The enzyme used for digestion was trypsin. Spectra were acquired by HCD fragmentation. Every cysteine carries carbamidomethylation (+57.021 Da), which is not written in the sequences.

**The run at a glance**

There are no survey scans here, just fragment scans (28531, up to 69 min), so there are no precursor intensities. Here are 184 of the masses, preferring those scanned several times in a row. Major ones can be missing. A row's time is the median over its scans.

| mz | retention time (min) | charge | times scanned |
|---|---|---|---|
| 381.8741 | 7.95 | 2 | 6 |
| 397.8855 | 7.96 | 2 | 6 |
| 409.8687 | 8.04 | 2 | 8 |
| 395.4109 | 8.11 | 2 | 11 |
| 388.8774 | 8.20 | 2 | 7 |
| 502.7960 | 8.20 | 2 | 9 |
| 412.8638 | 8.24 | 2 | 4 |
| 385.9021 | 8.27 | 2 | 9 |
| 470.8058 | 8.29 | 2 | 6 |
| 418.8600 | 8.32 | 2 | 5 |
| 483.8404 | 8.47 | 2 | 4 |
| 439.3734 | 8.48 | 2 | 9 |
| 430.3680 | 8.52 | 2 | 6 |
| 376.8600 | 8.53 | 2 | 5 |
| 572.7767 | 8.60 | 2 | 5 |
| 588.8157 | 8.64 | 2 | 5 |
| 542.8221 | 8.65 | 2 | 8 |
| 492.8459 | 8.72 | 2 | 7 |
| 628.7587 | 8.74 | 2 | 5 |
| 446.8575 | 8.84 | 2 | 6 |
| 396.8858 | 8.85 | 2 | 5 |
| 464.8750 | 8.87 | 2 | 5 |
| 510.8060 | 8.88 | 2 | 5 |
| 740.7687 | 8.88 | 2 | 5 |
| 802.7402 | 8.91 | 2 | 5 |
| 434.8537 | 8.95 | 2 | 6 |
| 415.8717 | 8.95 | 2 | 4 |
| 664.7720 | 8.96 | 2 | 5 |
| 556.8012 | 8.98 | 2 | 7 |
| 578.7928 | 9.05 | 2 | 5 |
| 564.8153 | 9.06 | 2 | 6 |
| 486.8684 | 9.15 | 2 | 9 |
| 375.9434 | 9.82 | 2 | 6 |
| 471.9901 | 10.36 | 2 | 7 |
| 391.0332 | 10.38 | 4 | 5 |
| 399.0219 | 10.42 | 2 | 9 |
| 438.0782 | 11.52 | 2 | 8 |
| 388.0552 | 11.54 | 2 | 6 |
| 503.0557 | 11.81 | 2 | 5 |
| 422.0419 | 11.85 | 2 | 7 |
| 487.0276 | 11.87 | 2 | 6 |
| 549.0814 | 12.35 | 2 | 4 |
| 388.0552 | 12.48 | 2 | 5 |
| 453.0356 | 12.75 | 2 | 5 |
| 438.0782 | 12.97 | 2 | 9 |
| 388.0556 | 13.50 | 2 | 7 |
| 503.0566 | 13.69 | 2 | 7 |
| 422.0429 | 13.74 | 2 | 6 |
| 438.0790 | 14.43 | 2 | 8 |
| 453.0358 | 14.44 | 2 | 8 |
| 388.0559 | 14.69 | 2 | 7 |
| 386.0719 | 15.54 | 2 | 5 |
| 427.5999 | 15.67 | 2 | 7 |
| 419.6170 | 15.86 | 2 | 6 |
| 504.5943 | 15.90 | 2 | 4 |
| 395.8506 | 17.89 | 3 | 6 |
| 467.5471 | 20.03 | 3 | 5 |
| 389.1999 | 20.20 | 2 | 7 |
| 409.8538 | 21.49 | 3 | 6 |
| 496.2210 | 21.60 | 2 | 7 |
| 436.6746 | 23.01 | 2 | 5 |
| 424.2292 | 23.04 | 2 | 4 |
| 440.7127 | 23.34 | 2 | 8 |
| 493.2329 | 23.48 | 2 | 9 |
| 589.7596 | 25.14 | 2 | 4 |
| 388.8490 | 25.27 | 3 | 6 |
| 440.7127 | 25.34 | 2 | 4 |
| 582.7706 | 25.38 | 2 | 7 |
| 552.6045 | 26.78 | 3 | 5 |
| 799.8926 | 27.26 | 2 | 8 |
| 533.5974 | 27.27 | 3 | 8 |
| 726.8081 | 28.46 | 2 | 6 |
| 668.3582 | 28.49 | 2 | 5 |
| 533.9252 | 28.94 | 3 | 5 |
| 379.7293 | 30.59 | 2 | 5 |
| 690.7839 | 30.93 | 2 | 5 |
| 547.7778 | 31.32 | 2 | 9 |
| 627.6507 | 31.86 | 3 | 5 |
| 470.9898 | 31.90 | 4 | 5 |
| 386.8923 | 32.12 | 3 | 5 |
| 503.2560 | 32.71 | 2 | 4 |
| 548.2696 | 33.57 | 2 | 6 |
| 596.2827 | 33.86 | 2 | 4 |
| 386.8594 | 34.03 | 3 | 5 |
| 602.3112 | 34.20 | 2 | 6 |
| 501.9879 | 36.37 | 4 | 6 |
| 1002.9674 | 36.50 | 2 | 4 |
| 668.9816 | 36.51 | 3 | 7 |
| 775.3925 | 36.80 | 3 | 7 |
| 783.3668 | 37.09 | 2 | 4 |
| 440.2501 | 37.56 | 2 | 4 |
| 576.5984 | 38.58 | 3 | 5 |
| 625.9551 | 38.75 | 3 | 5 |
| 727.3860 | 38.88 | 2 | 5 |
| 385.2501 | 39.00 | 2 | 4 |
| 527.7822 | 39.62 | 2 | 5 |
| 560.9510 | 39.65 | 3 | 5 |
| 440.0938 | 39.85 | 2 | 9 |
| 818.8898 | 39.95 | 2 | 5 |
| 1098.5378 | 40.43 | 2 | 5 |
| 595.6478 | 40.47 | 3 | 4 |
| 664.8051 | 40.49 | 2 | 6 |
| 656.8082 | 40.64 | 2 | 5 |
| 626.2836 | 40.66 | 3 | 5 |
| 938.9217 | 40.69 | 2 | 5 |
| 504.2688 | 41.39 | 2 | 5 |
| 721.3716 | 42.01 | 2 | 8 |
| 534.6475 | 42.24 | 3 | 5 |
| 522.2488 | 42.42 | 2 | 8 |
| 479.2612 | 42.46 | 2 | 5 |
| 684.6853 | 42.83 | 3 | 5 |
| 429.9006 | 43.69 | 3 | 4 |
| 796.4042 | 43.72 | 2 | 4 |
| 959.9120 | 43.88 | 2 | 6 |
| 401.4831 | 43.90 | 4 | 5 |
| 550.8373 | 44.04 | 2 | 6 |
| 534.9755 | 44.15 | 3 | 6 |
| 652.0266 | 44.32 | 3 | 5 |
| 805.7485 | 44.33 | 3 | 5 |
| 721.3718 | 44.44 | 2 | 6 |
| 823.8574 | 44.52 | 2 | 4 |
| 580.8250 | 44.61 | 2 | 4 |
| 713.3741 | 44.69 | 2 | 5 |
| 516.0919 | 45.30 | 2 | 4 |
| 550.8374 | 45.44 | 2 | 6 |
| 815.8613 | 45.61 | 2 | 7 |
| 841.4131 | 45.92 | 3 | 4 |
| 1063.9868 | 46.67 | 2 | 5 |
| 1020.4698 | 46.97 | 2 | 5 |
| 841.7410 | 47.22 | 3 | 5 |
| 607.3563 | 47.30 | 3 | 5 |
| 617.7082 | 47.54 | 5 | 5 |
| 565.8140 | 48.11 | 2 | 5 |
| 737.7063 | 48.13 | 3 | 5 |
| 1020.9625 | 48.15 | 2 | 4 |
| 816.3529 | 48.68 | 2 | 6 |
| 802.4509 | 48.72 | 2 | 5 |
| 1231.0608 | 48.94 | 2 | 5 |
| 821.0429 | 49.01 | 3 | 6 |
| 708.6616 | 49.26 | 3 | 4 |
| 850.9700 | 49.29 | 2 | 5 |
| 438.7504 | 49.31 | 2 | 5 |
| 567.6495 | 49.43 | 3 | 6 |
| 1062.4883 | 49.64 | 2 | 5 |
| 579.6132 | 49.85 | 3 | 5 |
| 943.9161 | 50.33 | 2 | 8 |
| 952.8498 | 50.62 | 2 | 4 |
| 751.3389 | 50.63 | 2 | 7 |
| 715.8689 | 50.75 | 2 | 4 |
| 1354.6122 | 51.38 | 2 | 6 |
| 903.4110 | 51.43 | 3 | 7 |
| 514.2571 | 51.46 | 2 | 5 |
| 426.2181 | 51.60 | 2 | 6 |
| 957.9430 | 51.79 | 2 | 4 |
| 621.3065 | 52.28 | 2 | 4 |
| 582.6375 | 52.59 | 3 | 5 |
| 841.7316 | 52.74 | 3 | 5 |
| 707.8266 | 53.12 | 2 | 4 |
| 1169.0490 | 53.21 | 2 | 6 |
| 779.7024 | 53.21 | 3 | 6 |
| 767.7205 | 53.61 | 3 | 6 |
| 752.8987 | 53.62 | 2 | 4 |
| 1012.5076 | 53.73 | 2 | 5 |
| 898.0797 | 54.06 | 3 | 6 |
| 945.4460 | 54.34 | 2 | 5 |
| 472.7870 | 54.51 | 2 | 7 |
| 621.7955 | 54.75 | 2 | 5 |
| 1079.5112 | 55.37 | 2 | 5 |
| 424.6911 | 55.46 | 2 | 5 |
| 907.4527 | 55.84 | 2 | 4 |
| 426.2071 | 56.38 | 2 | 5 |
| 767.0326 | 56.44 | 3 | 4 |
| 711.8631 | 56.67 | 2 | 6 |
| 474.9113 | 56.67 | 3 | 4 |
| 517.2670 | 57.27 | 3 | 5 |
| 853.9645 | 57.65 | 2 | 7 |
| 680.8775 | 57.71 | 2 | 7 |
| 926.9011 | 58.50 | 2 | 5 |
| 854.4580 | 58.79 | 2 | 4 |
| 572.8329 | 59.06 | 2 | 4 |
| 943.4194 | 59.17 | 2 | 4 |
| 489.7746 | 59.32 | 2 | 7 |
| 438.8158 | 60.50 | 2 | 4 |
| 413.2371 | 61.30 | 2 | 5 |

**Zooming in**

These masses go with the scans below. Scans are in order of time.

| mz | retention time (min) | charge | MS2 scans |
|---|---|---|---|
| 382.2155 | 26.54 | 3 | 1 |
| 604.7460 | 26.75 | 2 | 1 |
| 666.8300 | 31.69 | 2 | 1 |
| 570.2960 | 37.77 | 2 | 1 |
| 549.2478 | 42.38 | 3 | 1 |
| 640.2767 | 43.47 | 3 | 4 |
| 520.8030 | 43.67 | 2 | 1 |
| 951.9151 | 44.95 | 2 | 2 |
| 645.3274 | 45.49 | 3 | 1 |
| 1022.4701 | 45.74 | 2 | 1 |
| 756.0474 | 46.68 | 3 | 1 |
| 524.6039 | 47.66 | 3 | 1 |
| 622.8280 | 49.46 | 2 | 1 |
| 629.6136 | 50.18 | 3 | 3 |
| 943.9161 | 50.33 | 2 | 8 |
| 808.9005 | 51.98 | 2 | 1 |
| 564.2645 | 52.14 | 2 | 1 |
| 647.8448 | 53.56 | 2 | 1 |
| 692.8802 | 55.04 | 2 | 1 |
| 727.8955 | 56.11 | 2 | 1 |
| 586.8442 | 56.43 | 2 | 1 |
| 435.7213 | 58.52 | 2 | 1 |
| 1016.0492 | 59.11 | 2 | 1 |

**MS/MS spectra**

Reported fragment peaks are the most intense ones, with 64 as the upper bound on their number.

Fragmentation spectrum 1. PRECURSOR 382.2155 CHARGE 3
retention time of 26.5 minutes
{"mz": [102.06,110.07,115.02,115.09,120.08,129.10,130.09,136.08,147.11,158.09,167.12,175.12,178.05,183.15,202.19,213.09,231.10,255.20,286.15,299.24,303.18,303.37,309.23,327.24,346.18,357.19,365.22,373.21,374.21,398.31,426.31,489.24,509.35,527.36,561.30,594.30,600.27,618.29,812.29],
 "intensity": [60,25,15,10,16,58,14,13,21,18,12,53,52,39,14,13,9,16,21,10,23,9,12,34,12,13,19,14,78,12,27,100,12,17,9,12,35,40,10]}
Assignments:
102.06 imm E
158.09 y1-NH3
175.12 y1
213.09 internal-TE-H2O
231.10 internal-TE
286.15 y2-NH3
299.24 a3
303.18 y2
309.23 b3-H2O
327.24 b3
357.19 y3-NH3
374.21 y3
398.31 a4
426.31 b4
489.24 y4
509.35 b5-H2O
527.36 b5
600.27 y5-H2O
618.29 y5
Top hit: KVVVTEDAQR (99%)

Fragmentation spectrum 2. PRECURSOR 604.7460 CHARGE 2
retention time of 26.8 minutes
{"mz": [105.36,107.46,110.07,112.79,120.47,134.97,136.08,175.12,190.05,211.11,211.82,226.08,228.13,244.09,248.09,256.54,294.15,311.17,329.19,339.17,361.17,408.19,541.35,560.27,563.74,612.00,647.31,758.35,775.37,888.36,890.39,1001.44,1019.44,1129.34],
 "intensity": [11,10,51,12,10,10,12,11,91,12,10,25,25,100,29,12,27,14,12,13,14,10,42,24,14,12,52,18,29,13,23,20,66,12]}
Assignments:
175.12 y1
190.05 b1
244.09 internal-DQ
329.19 y3
560.27 y6
647.31 y7
758.35 y8-NH3
775.37 y8
890.39 y9
1001.44 y10-H2O
1019.44 y10
Top hit: (+42.01)-M(+15.99)EDQSGSSGPR (99%)

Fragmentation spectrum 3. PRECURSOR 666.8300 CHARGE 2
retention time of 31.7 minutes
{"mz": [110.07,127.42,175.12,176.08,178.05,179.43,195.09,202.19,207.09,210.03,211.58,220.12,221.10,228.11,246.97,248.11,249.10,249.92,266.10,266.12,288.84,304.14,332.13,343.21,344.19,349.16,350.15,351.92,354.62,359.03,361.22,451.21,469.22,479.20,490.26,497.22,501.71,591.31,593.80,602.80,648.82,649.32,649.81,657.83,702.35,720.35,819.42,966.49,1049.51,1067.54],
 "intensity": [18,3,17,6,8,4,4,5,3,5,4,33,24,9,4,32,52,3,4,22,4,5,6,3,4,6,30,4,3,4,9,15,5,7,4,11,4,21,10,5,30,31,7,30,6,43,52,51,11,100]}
Assignments:
110.07 imm H
175.12 y1
248.11 b2-H2O
249.10 b2-NH3
266.12 b2
343.21 y3-H2O
344.19 y3-NH3
349.16 b3-H2O
350.15 b3-NH3
361.22 y3
490.26 y4
497.22 b4-NH3
591.31 y5
593.80 y10-H2O^2
602.80 y10^2
657.83 prec-H2O^2
702.35 y6-H2O
720.35 y6
819.42 y7
966.49 y8
1049.51 y9-H2O
1067.54 y9
Top hit: QHTFVETESVR (99%)

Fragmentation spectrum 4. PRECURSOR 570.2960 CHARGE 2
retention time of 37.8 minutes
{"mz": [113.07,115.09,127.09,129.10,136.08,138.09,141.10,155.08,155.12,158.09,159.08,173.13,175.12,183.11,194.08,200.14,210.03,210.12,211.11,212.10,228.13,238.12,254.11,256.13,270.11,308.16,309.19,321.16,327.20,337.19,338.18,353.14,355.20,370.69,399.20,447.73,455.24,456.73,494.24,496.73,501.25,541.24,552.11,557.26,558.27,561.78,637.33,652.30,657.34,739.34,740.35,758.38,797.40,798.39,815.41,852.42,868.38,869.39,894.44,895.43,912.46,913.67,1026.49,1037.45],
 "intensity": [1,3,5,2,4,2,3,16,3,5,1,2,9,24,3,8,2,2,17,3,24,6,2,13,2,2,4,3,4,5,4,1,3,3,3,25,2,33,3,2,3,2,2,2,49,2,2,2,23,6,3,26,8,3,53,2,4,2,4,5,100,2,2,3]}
Assignments:
127.09 internal-PG-CO
136.08 imm Y
155.08 internal-PG
158.09 y1-NH3
159.08 internal-GT
175.12 y1
200.14 a2
210.12 b2-H2O
211.11 b2-NH3
212.10 internal-NP
228.13 b2
238.12 internal-PGT-H2O
256.13 internal-PGT
308.16 b3-NH3
321.16 y2-NH3
338.18 y2
355.20 internal-PGTV
370.69 y6-H2O^2
399.20 y7-H2O^2
447.73 y8-H2O^2
456.73 y8^2
501.25 y3
541.24 y4-NH3
558.27 y4
561.78 prec-NH3^2
657.34 y5
758.38 y6
797.40 y7-H2O
815.41 y7
894.44 y8-H2O
895.43 y8-NH3
912.46 y8
1026.49 y9
Top hit: LNPGTVGYYR (99%)

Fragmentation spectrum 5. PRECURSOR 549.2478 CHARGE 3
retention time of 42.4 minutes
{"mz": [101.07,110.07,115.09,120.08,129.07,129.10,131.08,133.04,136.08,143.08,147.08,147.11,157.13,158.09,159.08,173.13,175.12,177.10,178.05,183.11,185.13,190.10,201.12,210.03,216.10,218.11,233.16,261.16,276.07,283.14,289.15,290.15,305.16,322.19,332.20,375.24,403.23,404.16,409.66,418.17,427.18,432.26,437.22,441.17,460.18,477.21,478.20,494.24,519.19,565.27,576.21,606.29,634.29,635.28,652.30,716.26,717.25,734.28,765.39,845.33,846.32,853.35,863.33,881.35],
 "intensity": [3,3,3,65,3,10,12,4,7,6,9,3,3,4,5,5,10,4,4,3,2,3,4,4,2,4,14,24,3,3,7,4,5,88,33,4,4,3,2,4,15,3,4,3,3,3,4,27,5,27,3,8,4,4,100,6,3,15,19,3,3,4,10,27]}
Assignments:
101.07 internal-AG-CO
120.08 imm F
129.07 internal-AG
131.08 internal-GT-CO
133.04 a1
158.09 y1-NH3
159.08 internal-GT
173.13 internal-IS-CO
175.12 y1
183.11 internal-IS-H2O
201.12 internal-IS
216.10 internal-GTG
233.16 internal-FI-CO
261.16 internal-FI
276.07 b2
283.14 y5^2
305.16 y2-NH3
322.19 y2
404.16 b3
437.22 y3
441.17 b8^2
477.21 y4-NH3
494.24 y4
519.19 b4
565.27 y5
576.21 b5
635.28 y6-NH3
652.30 y6
716.26 b7-H2O
717.25 b7-NH3
734.28 b7
765.39 y7
853.35 a8
863.33 b8-H2O
881.35 b8
Top hit: CDKDGTGFISAGDFR (99%)

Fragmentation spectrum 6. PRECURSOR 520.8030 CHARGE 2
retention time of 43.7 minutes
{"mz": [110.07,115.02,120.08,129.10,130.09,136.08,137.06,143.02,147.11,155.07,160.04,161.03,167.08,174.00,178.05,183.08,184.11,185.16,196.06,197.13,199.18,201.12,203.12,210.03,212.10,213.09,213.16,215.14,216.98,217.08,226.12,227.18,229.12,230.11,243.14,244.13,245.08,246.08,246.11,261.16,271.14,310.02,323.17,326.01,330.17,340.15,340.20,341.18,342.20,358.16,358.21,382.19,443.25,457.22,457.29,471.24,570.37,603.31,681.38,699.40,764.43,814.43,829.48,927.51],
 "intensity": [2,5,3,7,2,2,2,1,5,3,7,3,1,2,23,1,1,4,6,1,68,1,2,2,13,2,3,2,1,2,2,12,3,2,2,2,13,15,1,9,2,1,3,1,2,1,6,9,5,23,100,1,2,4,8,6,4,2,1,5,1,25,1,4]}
Assignments:
129.10 y1-H2O
130.09 y1-NH3
147.11 y1
184.11 internal-PN-CO
185.16 internal-LV-CO
197.13 internal-VP
199.18 a2
201.12 internal-ID-CO
212.10 internal-PN
213.16 internal-LV
215.14 internal-EL-CO
217.08 internal-DE-CO
227.18 b2
229.12 internal-ID
243.14 internal-EL
244.13 y2-NH3
245.08 internal-DE
261.16 y2
340.15 internal-IDE-H2O
340.20 y3-H2O
341.18 y3-NH3
342.20 b3
358.16 internal-IDE
358.21 y3
443.25 a4
471.24 b4
699.40 y6
814.43 y7
927.51 y8
Top hit: LIDELVPNK (99%)

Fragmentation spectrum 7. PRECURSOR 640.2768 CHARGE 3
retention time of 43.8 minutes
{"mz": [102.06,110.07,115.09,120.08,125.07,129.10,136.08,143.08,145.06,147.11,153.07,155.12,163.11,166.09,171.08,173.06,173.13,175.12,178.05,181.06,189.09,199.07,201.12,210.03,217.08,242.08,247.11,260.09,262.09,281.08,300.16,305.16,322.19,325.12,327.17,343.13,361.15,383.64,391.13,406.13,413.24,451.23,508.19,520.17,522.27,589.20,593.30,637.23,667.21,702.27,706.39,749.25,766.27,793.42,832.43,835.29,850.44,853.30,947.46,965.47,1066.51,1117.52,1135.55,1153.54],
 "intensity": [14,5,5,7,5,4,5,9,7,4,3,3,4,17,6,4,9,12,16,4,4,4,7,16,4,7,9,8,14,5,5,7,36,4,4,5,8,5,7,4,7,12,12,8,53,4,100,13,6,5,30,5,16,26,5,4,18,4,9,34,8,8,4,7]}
Assignments:
102.06 imm E
120.08 imm F
129.10 y1-H2O
147.11 y1
247.11 b2
361.15 b3
508.19 b4
637.23 b5
702.27 b6-CH4SO
766.27 b6
835.29 b7-H2O
853.30 b7
1066.51 y10
1153.54 y11
Top hit: VM(+15.99)NM(+15.99)EESNNGSLSAEFK (90%)

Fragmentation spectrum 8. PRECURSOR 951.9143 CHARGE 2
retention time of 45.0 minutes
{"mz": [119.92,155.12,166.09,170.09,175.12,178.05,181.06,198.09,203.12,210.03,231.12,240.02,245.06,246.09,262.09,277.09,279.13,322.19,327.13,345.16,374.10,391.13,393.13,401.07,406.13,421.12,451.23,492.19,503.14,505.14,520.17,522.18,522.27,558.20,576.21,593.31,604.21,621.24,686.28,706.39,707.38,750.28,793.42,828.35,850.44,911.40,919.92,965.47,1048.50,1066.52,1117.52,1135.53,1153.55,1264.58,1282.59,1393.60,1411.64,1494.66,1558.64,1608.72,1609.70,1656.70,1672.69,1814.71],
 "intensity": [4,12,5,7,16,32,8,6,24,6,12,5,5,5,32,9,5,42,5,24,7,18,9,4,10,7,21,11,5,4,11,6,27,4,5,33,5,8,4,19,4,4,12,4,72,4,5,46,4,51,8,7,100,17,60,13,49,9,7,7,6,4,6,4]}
Assignments:
175.12 y1
203.12 a2
231.12 b2
322.19 y2
345.16 b3
391.13 internal-NM(+15.99)E
393.13 internal-MNM(+15.99)
406.13 internal-M(+15.99)EE
451.23 y3
492.19 b4
520.17 internal-NM(+15.99)EE
522.27 y4
593.31 y5
604.21 b5-NH3
621.24 b5
686.28 b6-CH4SO
706.39 y6
750.28 b6
793.42 y7
850.44 y8
1048.50 y10-NH3
1135.53 y11-NH3
1264.58 y12-NH3
1393.60 y13-NH3
Top hit: VMNM(+15.99)EESTNGSLAAEFR selected as M+1 (90%)

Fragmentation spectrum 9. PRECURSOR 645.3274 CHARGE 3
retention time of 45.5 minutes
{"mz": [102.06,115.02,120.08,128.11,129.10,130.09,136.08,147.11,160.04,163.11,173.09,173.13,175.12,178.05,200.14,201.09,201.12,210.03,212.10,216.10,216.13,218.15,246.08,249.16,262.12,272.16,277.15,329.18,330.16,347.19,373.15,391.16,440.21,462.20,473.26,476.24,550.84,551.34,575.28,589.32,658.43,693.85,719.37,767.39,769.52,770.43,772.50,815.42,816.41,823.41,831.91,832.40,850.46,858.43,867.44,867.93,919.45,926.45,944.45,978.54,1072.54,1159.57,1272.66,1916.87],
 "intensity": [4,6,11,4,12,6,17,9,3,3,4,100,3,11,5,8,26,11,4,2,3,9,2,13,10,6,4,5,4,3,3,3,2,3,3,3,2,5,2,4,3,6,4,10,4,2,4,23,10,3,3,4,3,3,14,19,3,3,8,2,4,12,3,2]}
Assignments:
102.06 imm E
120.08 imm F
129.10 y1-H2O
130.09 y1-NH3
147.11 y1
173.09 internal-AE-CO
173.13 a2
200.14 y2-H2O
201.09 internal-AE
201.12 b2
216.13 internal-SK
218.15 y2
262.12 internal-FN
272.16 b3
329.18 y3-H2O
330.16 y3-NH3
347.19 y3
462.20 internal-AEFN
476.24 y4
589.32 y5
693.85 y12^2
767.39 y13^2
815.42 y7
823.41 y14-NH3^2
831.91 y14^2
832.40 y14^2+i
858.43 y15-H2O^2
867.44 y15^2
867.93 y15^2+i
926.45 y8-H2O
944.45 y8
1072.54 y9
1159.57 y10
1272.66 y11
Top hit: SLAEFNLSKEPELEEAK (99%)

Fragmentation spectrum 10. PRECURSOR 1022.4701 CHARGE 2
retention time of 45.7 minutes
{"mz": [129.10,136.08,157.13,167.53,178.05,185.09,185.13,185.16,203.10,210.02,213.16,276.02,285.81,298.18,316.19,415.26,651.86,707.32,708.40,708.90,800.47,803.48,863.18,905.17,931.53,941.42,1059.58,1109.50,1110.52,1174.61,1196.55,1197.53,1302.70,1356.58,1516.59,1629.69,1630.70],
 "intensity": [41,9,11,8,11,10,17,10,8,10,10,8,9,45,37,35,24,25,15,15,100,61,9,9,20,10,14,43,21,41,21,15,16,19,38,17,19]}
Assignments:
129.10 y1-H2O
185.09 b2-H2O
203.10 b2
298.18 b3-H2O
316.19 b3
415.26 b4
707.32 y6
941.42 y8
1109.50 y10
1196.55 y11
1356.58 y12
1629.69 y14
1630.70 y14+i
Top hit: TTIVICCSPASFNESETK (99%)

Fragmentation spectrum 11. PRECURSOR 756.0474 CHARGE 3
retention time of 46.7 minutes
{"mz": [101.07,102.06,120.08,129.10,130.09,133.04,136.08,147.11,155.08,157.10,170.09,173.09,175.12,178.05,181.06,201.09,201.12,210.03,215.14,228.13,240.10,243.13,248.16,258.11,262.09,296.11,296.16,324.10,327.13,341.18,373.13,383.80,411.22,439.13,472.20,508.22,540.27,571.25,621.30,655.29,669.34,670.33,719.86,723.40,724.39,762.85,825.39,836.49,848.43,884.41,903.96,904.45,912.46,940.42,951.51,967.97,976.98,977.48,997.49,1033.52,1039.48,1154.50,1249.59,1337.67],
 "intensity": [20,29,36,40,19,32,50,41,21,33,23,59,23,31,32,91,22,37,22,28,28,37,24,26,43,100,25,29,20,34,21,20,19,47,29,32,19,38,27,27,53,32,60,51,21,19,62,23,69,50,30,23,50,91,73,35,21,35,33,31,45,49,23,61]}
Assignments:
101.07 imm Q
102.06 a1
129.10 y1-H2O
130.09 y1-NH3
133.04 imm C(cam)
136.08 imm Y
147.11 y1
173.09 a2
201.09 b2
248.16 y2
296.16 b3-H2O
341.18 internal-PDK
411.22 y3
571.25 y4
669.34 y11^2
670.33 y5
719.86 y12^2
848.43 b16^2
884.41 y7
903.96 y16-NH3^2
912.46 y16^2
967.97 y17-H2O^2
976.98 y17^2
977.48 y17^2+i
997.49 y8
1033.52 y18^2
1337.67 y11
Top hit: EALEQSGITPDKIDVVCYTK (99%)
Apparently also in the isolation window: VGAEDVDGIDMAYR/2 at m/z 755.85, with b2 157.10, y1 175.12, b3 228.13, b5 472.20, y7 825.39, y8 940.42, y9 1039.48

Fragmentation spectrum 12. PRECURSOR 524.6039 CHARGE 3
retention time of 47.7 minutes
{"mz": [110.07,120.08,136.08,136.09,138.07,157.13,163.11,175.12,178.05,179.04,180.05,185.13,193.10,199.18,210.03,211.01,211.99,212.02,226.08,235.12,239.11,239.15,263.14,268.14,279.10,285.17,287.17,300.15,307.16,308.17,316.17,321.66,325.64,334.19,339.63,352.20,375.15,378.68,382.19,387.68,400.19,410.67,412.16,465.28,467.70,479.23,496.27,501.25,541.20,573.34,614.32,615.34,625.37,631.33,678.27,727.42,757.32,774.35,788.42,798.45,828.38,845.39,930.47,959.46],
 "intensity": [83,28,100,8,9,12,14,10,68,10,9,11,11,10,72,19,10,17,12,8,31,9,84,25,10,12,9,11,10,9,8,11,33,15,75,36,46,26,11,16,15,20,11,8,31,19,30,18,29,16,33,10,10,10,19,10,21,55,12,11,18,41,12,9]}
Assignments:
110.07 imm H
120.08 imm F
136.08 imm Y
157.13 internal-AL-CO
185.13 internal-AL
239.11 internal-TH
263.14 y2
268.14 b2-NH3
279.10 internal-YD
285.17 b2
321.66 b5-NH3^2
334.19 internal-LTH-H2O
352.20 internal-LTH
378.68 b6-H2O^2
382.19 y3-H2O
387.68 b6^2
400.19 y3
465.28 internal-LLTH
479.23 b4-NH3
496.27 b4
501.25 y4
614.32 y5
727.42 y6
757.32 b6-NH3
774.35 b6
798.45 y7
828.38 b7-NH3
845.39 b7
Top hit: QRPNYDALLTHPF (99%)

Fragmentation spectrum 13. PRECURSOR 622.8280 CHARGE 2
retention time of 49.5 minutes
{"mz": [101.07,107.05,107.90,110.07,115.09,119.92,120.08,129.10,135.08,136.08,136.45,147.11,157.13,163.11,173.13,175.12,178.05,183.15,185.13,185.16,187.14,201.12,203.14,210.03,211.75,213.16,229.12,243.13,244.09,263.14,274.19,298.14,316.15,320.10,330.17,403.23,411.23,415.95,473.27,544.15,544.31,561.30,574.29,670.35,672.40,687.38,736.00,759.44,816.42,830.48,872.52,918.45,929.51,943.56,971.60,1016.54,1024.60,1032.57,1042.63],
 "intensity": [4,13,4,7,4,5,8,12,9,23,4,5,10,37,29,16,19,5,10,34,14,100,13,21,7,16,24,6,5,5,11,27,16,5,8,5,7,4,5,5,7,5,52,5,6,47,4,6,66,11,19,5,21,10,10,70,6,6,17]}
Assignments:
175.12 y1
201.12 a2
229.12 b2
243.13 internal-IE
244.09 internal-NE
274.19 y2
298.14 b3-H2O
316.15 b3
330.17 internal-SIE
403.23 y3
411.23 b4-H2O
574.29 y5
670.35 y6-NH3
687.38 y6
816.42 y7
1016.54 y9
Top hit: DISIELGNEVR (99%)

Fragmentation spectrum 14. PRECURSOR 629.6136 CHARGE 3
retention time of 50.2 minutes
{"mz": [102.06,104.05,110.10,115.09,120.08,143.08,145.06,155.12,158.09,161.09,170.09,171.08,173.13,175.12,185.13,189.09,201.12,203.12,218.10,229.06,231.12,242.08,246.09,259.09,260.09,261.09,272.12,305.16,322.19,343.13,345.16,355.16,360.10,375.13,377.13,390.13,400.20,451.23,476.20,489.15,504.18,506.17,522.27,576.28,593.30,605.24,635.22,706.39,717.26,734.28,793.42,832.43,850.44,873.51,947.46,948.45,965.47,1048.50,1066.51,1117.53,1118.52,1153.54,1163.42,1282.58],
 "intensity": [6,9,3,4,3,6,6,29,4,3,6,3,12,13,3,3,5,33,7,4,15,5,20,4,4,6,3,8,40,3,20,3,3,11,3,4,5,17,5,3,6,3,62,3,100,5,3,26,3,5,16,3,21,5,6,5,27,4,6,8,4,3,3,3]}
Against scan 7, the neutral mass is about 31.99 Da lighter. Recurring here: scan 7's y10 and y11. Moved by the same mass: that scan's b4 to 476.20, b5 to 605.24, b6 to 734.28.
Assignments:
102.06 imm E
104.05 imm M
120.08 imm F
203.12 a2
231.12 b2
345.16 b3
476.20 b4
605.24 b5
717.26 b6-NH3
734.28 b6
1048.50 y10-H2O
1066.51 y10
1153.54 y11
1282.58 y12
Top hit: VMNMEESNNGSLSAEFK (90%)

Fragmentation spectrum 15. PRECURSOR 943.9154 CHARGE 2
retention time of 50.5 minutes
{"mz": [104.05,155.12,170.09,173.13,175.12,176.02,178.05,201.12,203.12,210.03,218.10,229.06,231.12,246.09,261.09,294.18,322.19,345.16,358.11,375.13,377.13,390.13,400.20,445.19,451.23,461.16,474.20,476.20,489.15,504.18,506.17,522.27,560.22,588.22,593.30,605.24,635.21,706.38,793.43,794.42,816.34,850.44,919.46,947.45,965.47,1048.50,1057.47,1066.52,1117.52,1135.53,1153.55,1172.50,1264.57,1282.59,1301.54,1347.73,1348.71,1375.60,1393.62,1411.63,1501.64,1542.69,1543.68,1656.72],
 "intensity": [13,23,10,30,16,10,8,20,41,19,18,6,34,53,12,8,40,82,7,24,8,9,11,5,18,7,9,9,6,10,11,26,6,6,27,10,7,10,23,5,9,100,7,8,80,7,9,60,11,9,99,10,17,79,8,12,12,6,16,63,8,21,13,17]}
The same neutral mass as scan 14, at another charge and at about the same time. Recurring here: scan 14's b2, b3, b4, b5, y10, y11 and y12.
Assignments:
104.05 imm M
173.13 internal-SL-CO
201.12 internal-SL
203.12 a2
218.10 internal-MN-CO
231.12 b2
246.09 internal-MN
261.09 internal-ME
294.18 y2
345.16 b3
375.13 internal-NME
377.13 internal-MNM
390.13 internal-MEE
476.20 b4
504.18 internal-NMEE
506.17 internal-MNME
588.22 b5-NH3
605.24 b5
1048.50 y10-H2O
1066.52 y10
1135.53 y11-H2O
1153.55 y11
1264.57 y12-H2O
1282.59 y12
1393.62 y13-H2O
1411.63 y13
1656.72 y15
Top hit: VMNMEESNNGSLSAEFK (90%)

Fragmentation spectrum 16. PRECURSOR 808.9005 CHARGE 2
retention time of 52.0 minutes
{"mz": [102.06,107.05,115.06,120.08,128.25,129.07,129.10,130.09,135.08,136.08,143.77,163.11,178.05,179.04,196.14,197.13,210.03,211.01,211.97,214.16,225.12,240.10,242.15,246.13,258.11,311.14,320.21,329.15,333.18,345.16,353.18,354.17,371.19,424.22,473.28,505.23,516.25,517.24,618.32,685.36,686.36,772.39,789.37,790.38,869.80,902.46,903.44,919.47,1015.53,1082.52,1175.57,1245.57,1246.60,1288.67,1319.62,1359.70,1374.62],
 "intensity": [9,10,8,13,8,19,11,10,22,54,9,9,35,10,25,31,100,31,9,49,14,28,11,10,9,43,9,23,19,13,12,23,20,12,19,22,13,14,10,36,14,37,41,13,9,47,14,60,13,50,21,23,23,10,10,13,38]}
Assignments:
102.06 a1
129.10 y1-H2O
130.09 y1-NH3
240.10 b2-H2O
258.11 b2
311.14 b3-H2O
329.15 b3
333.18 y3
345.16 internal-ALC
424.22 b4-H2O
505.23 y5
618.32 y6
789.37 y8
902.46 y9
1015.53 y10
1175.57 y11
1288.67 y12
1359.70 y13
Top hit: EQALCILGNIGDGEK (99%)

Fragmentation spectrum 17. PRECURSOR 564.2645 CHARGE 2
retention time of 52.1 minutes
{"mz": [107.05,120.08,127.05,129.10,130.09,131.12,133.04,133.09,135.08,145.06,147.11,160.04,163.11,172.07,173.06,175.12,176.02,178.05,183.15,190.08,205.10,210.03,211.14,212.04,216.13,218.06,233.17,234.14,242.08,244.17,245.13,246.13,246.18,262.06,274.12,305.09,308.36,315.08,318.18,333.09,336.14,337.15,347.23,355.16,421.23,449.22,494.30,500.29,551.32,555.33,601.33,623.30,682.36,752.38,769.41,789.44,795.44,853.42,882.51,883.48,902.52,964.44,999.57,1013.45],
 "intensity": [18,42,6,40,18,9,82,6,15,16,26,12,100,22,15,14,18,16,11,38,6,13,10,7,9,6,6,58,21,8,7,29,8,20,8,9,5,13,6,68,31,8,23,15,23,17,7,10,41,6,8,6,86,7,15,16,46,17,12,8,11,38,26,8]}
Assignments:
120.08 imm F
129.10 y1-H2O
130.09 y1-NH3
133.04 imm C(cam)
145.06 a2
147.11 y1
173.06 b2
216.13 y2-H2O
234.14 y2
305.09 a3
315.08 b3-H2O
318.18 internal-GFI
333.09 b3
336.14 internal-MGF
347.23 y3
449.22 internal-IMGF
494.30 y4
551.32 y5
682.36 y6
795.44 y7
Top hit: DGCIMGFISK (99%)

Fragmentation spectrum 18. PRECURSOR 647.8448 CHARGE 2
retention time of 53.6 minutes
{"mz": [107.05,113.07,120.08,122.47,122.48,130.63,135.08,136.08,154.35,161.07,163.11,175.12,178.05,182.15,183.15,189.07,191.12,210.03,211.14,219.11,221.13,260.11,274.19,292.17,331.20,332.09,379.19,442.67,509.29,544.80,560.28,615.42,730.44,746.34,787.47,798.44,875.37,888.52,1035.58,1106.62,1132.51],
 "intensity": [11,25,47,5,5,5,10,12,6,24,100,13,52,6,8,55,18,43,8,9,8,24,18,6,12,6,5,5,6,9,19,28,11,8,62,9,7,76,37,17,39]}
Assignments:
120.08 imm F
161.07 a2
175.12 y1
189.07 b2
191.12 internal-AF-CO
219.11 internal-AF
260.11 b3
509.29 y9-H2O^2
544.80 y10-H2O^2
615.42 y5
730.44 y6
787.47 y7
888.52 y8
1035.58 y9
1106.62 y10
Top hit: GMAFTGDTLLIR (99%)

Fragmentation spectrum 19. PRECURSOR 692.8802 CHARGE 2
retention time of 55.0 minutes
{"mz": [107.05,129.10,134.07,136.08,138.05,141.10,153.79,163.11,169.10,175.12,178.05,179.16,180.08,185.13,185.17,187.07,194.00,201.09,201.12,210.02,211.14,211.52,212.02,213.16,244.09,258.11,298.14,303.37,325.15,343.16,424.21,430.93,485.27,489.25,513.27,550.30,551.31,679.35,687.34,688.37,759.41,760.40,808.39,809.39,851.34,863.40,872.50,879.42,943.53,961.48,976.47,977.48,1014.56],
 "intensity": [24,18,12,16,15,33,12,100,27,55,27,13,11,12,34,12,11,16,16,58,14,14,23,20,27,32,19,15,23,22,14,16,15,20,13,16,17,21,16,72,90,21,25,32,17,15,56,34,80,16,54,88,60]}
Assignments:
175.12 y1
187.07 b2
258.11 b3
424.21 b5-H2O
485.27 a6
513.27 b6
688.37 y8
759.41 y9
872.50 y10
943.53 y11
1014.56 y12
Top hit: EGALAALAGLTGGGAR (99%)

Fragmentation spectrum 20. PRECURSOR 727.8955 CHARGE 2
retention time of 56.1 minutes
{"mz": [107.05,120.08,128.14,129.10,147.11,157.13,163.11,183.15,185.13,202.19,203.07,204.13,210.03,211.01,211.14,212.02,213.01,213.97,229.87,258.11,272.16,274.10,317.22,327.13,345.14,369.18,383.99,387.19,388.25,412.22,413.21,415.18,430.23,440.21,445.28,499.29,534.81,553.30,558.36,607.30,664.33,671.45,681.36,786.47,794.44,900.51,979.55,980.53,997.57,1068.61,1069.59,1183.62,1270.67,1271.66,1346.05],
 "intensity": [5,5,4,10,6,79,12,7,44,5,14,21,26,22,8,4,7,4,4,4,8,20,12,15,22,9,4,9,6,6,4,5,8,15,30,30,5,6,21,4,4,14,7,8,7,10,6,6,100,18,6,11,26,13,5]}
Assignments:
129.10 y1-H2O
147.11 y1
157.13 a2
185.13 b2
203.07 internal-SD
204.13 y2
272.16 b3
274.10 internal-SDA
317.22 y3
327.13 internal-PND
369.18 b4-H2O
387.19 b4
388.25 y4
440.21 b5-H2O
445.28 y5
499.29 y10^2
534.81 y11^2
553.30 internal-PNDLL
558.36 y6
671.45 y7
786.47 y8
900.51 y9
979.55 y10-H2O
980.53 y10-NH3
997.57 y10
1068.61 y11
1183.62 y12
1270.67 y13
Top hit: ALSDAPNDLLGALGK (99%)

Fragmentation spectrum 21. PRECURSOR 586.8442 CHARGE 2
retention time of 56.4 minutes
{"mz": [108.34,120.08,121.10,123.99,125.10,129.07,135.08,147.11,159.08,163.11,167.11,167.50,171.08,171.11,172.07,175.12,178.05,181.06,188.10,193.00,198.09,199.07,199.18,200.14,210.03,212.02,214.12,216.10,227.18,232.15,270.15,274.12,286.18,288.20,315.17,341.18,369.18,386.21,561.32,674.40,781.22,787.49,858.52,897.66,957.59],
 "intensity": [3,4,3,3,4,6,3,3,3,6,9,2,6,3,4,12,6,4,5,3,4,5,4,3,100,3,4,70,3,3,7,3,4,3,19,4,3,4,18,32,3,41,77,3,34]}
Assignments:
171.11 internal-VA
175.12 y1
188.10 a2
198.09 b2-H2O
199.07 b2-NH3
199.18 internal-LL-CO
214.12 internal-NV
216.10 b2
227.18 internal-LL
274.12 internal-LC
288.20 y2
315.17 b3
369.18 b4-NH3
386.21 b4
561.32 y4
674.40 y5
787.49 y6
858.52 y7
957.59 y8
Top hit: TNVALLCLLR (99%)

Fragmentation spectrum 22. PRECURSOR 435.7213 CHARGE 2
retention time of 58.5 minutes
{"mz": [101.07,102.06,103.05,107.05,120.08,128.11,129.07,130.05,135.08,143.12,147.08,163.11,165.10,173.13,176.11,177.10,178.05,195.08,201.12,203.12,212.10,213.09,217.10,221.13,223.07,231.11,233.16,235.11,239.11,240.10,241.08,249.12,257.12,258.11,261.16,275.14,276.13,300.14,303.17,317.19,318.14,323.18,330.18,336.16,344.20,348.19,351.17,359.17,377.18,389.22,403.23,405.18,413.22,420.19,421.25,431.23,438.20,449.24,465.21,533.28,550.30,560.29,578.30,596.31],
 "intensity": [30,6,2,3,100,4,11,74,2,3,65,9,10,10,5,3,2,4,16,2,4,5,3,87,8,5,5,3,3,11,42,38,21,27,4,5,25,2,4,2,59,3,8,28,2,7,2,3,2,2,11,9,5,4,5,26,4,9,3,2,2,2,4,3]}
Assignments:
101.07 imm Q
120.08 imm F
129.07 y1-H2O
130.05 y1-NH3
147.08 y1
173.13 internal-SL-CO
201.12 internal-SL
217.10 internal-FS-H2O
221.13 a2
231.11 b2-H2O
233.16 internal-LF-CO
235.11 internal-FS
249.12 b2
257.12 y2-H2O
258.11 y2-NH3
261.16 internal-LF
275.14 y2
276.13 internal-FQ
318.14 b3-H2O
330.18 internal-FSL-H2O
336.16 b3
348.19 internal-FSL
389.22 internal-LFQ
405.18 y3-NH3
421.25 a4
431.23 b4-H2O
449.24 b4
578.30 b5-H2O
596.31 b5
Top hit: TFSLFQQ (98%)

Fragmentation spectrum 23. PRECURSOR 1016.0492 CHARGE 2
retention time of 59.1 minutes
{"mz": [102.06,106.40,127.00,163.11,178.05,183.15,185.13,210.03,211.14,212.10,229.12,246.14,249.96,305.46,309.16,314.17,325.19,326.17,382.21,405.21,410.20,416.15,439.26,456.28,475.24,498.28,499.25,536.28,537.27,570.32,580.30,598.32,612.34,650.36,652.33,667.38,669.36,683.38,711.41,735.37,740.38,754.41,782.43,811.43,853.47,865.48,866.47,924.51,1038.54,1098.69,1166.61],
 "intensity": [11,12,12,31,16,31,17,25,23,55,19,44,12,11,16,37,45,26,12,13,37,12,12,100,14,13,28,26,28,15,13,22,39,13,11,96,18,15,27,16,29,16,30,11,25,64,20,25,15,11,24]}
Assignments:
102.06 imm E
183.15 internal-PL-CO
185.13 b2
211.14 internal-PL
212.10 internal-PN
229.12 y2-NH3
246.14 y2
309.16 internal-PNP
314.17 b3
325.19 internal-NPL
410.20 internal-PTPN
439.26 y4-NH3
456.28 y4
536.28 internal-PNPLN
570.32 y5
612.34 b7
650.36 y6-NH3
667.38 y6
711.41 b8
782.43 b9
853.47 b10
865.48 y8
924.51 b11
1038.54 b13
1166.61 b14
Top hit: LAELGGAVAAAGGQPTPNPLNL (99%)

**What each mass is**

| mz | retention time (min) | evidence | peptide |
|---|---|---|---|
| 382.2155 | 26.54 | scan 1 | KVVVTEDAQR |
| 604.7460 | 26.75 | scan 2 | (+42.01)-M(+15.99)EDQSGSSGPR |
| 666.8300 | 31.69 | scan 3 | QHTFVETESVR |
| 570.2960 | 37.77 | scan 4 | LNPGTVGYYR |
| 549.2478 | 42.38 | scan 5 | CDKDGTGFISAGDFR |
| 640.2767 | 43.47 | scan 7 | VM(+15.99)NM(+15.99)EESNNGSLSAEFK |
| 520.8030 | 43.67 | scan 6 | LIDELVPNK |
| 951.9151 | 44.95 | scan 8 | VMNM(+15.99)EESTNGSLAAEFR selected as M+1 |
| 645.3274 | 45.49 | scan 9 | SLAEFNLSKEPELEEAK |
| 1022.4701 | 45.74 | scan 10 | TTIVICCSPASFNESETK |
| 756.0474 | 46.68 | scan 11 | EALEQSGITPDKIDVVCYTK |
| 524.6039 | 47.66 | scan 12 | QRPNYDALLTHPF |
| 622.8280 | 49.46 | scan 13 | DISIELGNEVR |
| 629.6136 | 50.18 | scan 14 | VMNMEESNNGSLSAEFK |
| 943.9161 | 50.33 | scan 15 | VMNMEESNNGSLSAEFK |
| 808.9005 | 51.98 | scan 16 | EQALCILGNIGDGEK |
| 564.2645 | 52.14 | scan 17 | DGCIMGFISK |
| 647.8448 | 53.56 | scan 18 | GMAFTGDTLLIR |
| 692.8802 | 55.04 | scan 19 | EGALAALAGLTGGGAR |
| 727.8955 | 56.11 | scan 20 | ALSDAPNDLLGALGK |
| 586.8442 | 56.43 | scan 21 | TNVALLCLLR |
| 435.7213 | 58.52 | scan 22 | TFSLFQQ |
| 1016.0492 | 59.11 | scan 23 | LAELGGAVAAAGGQPTPNPLNL |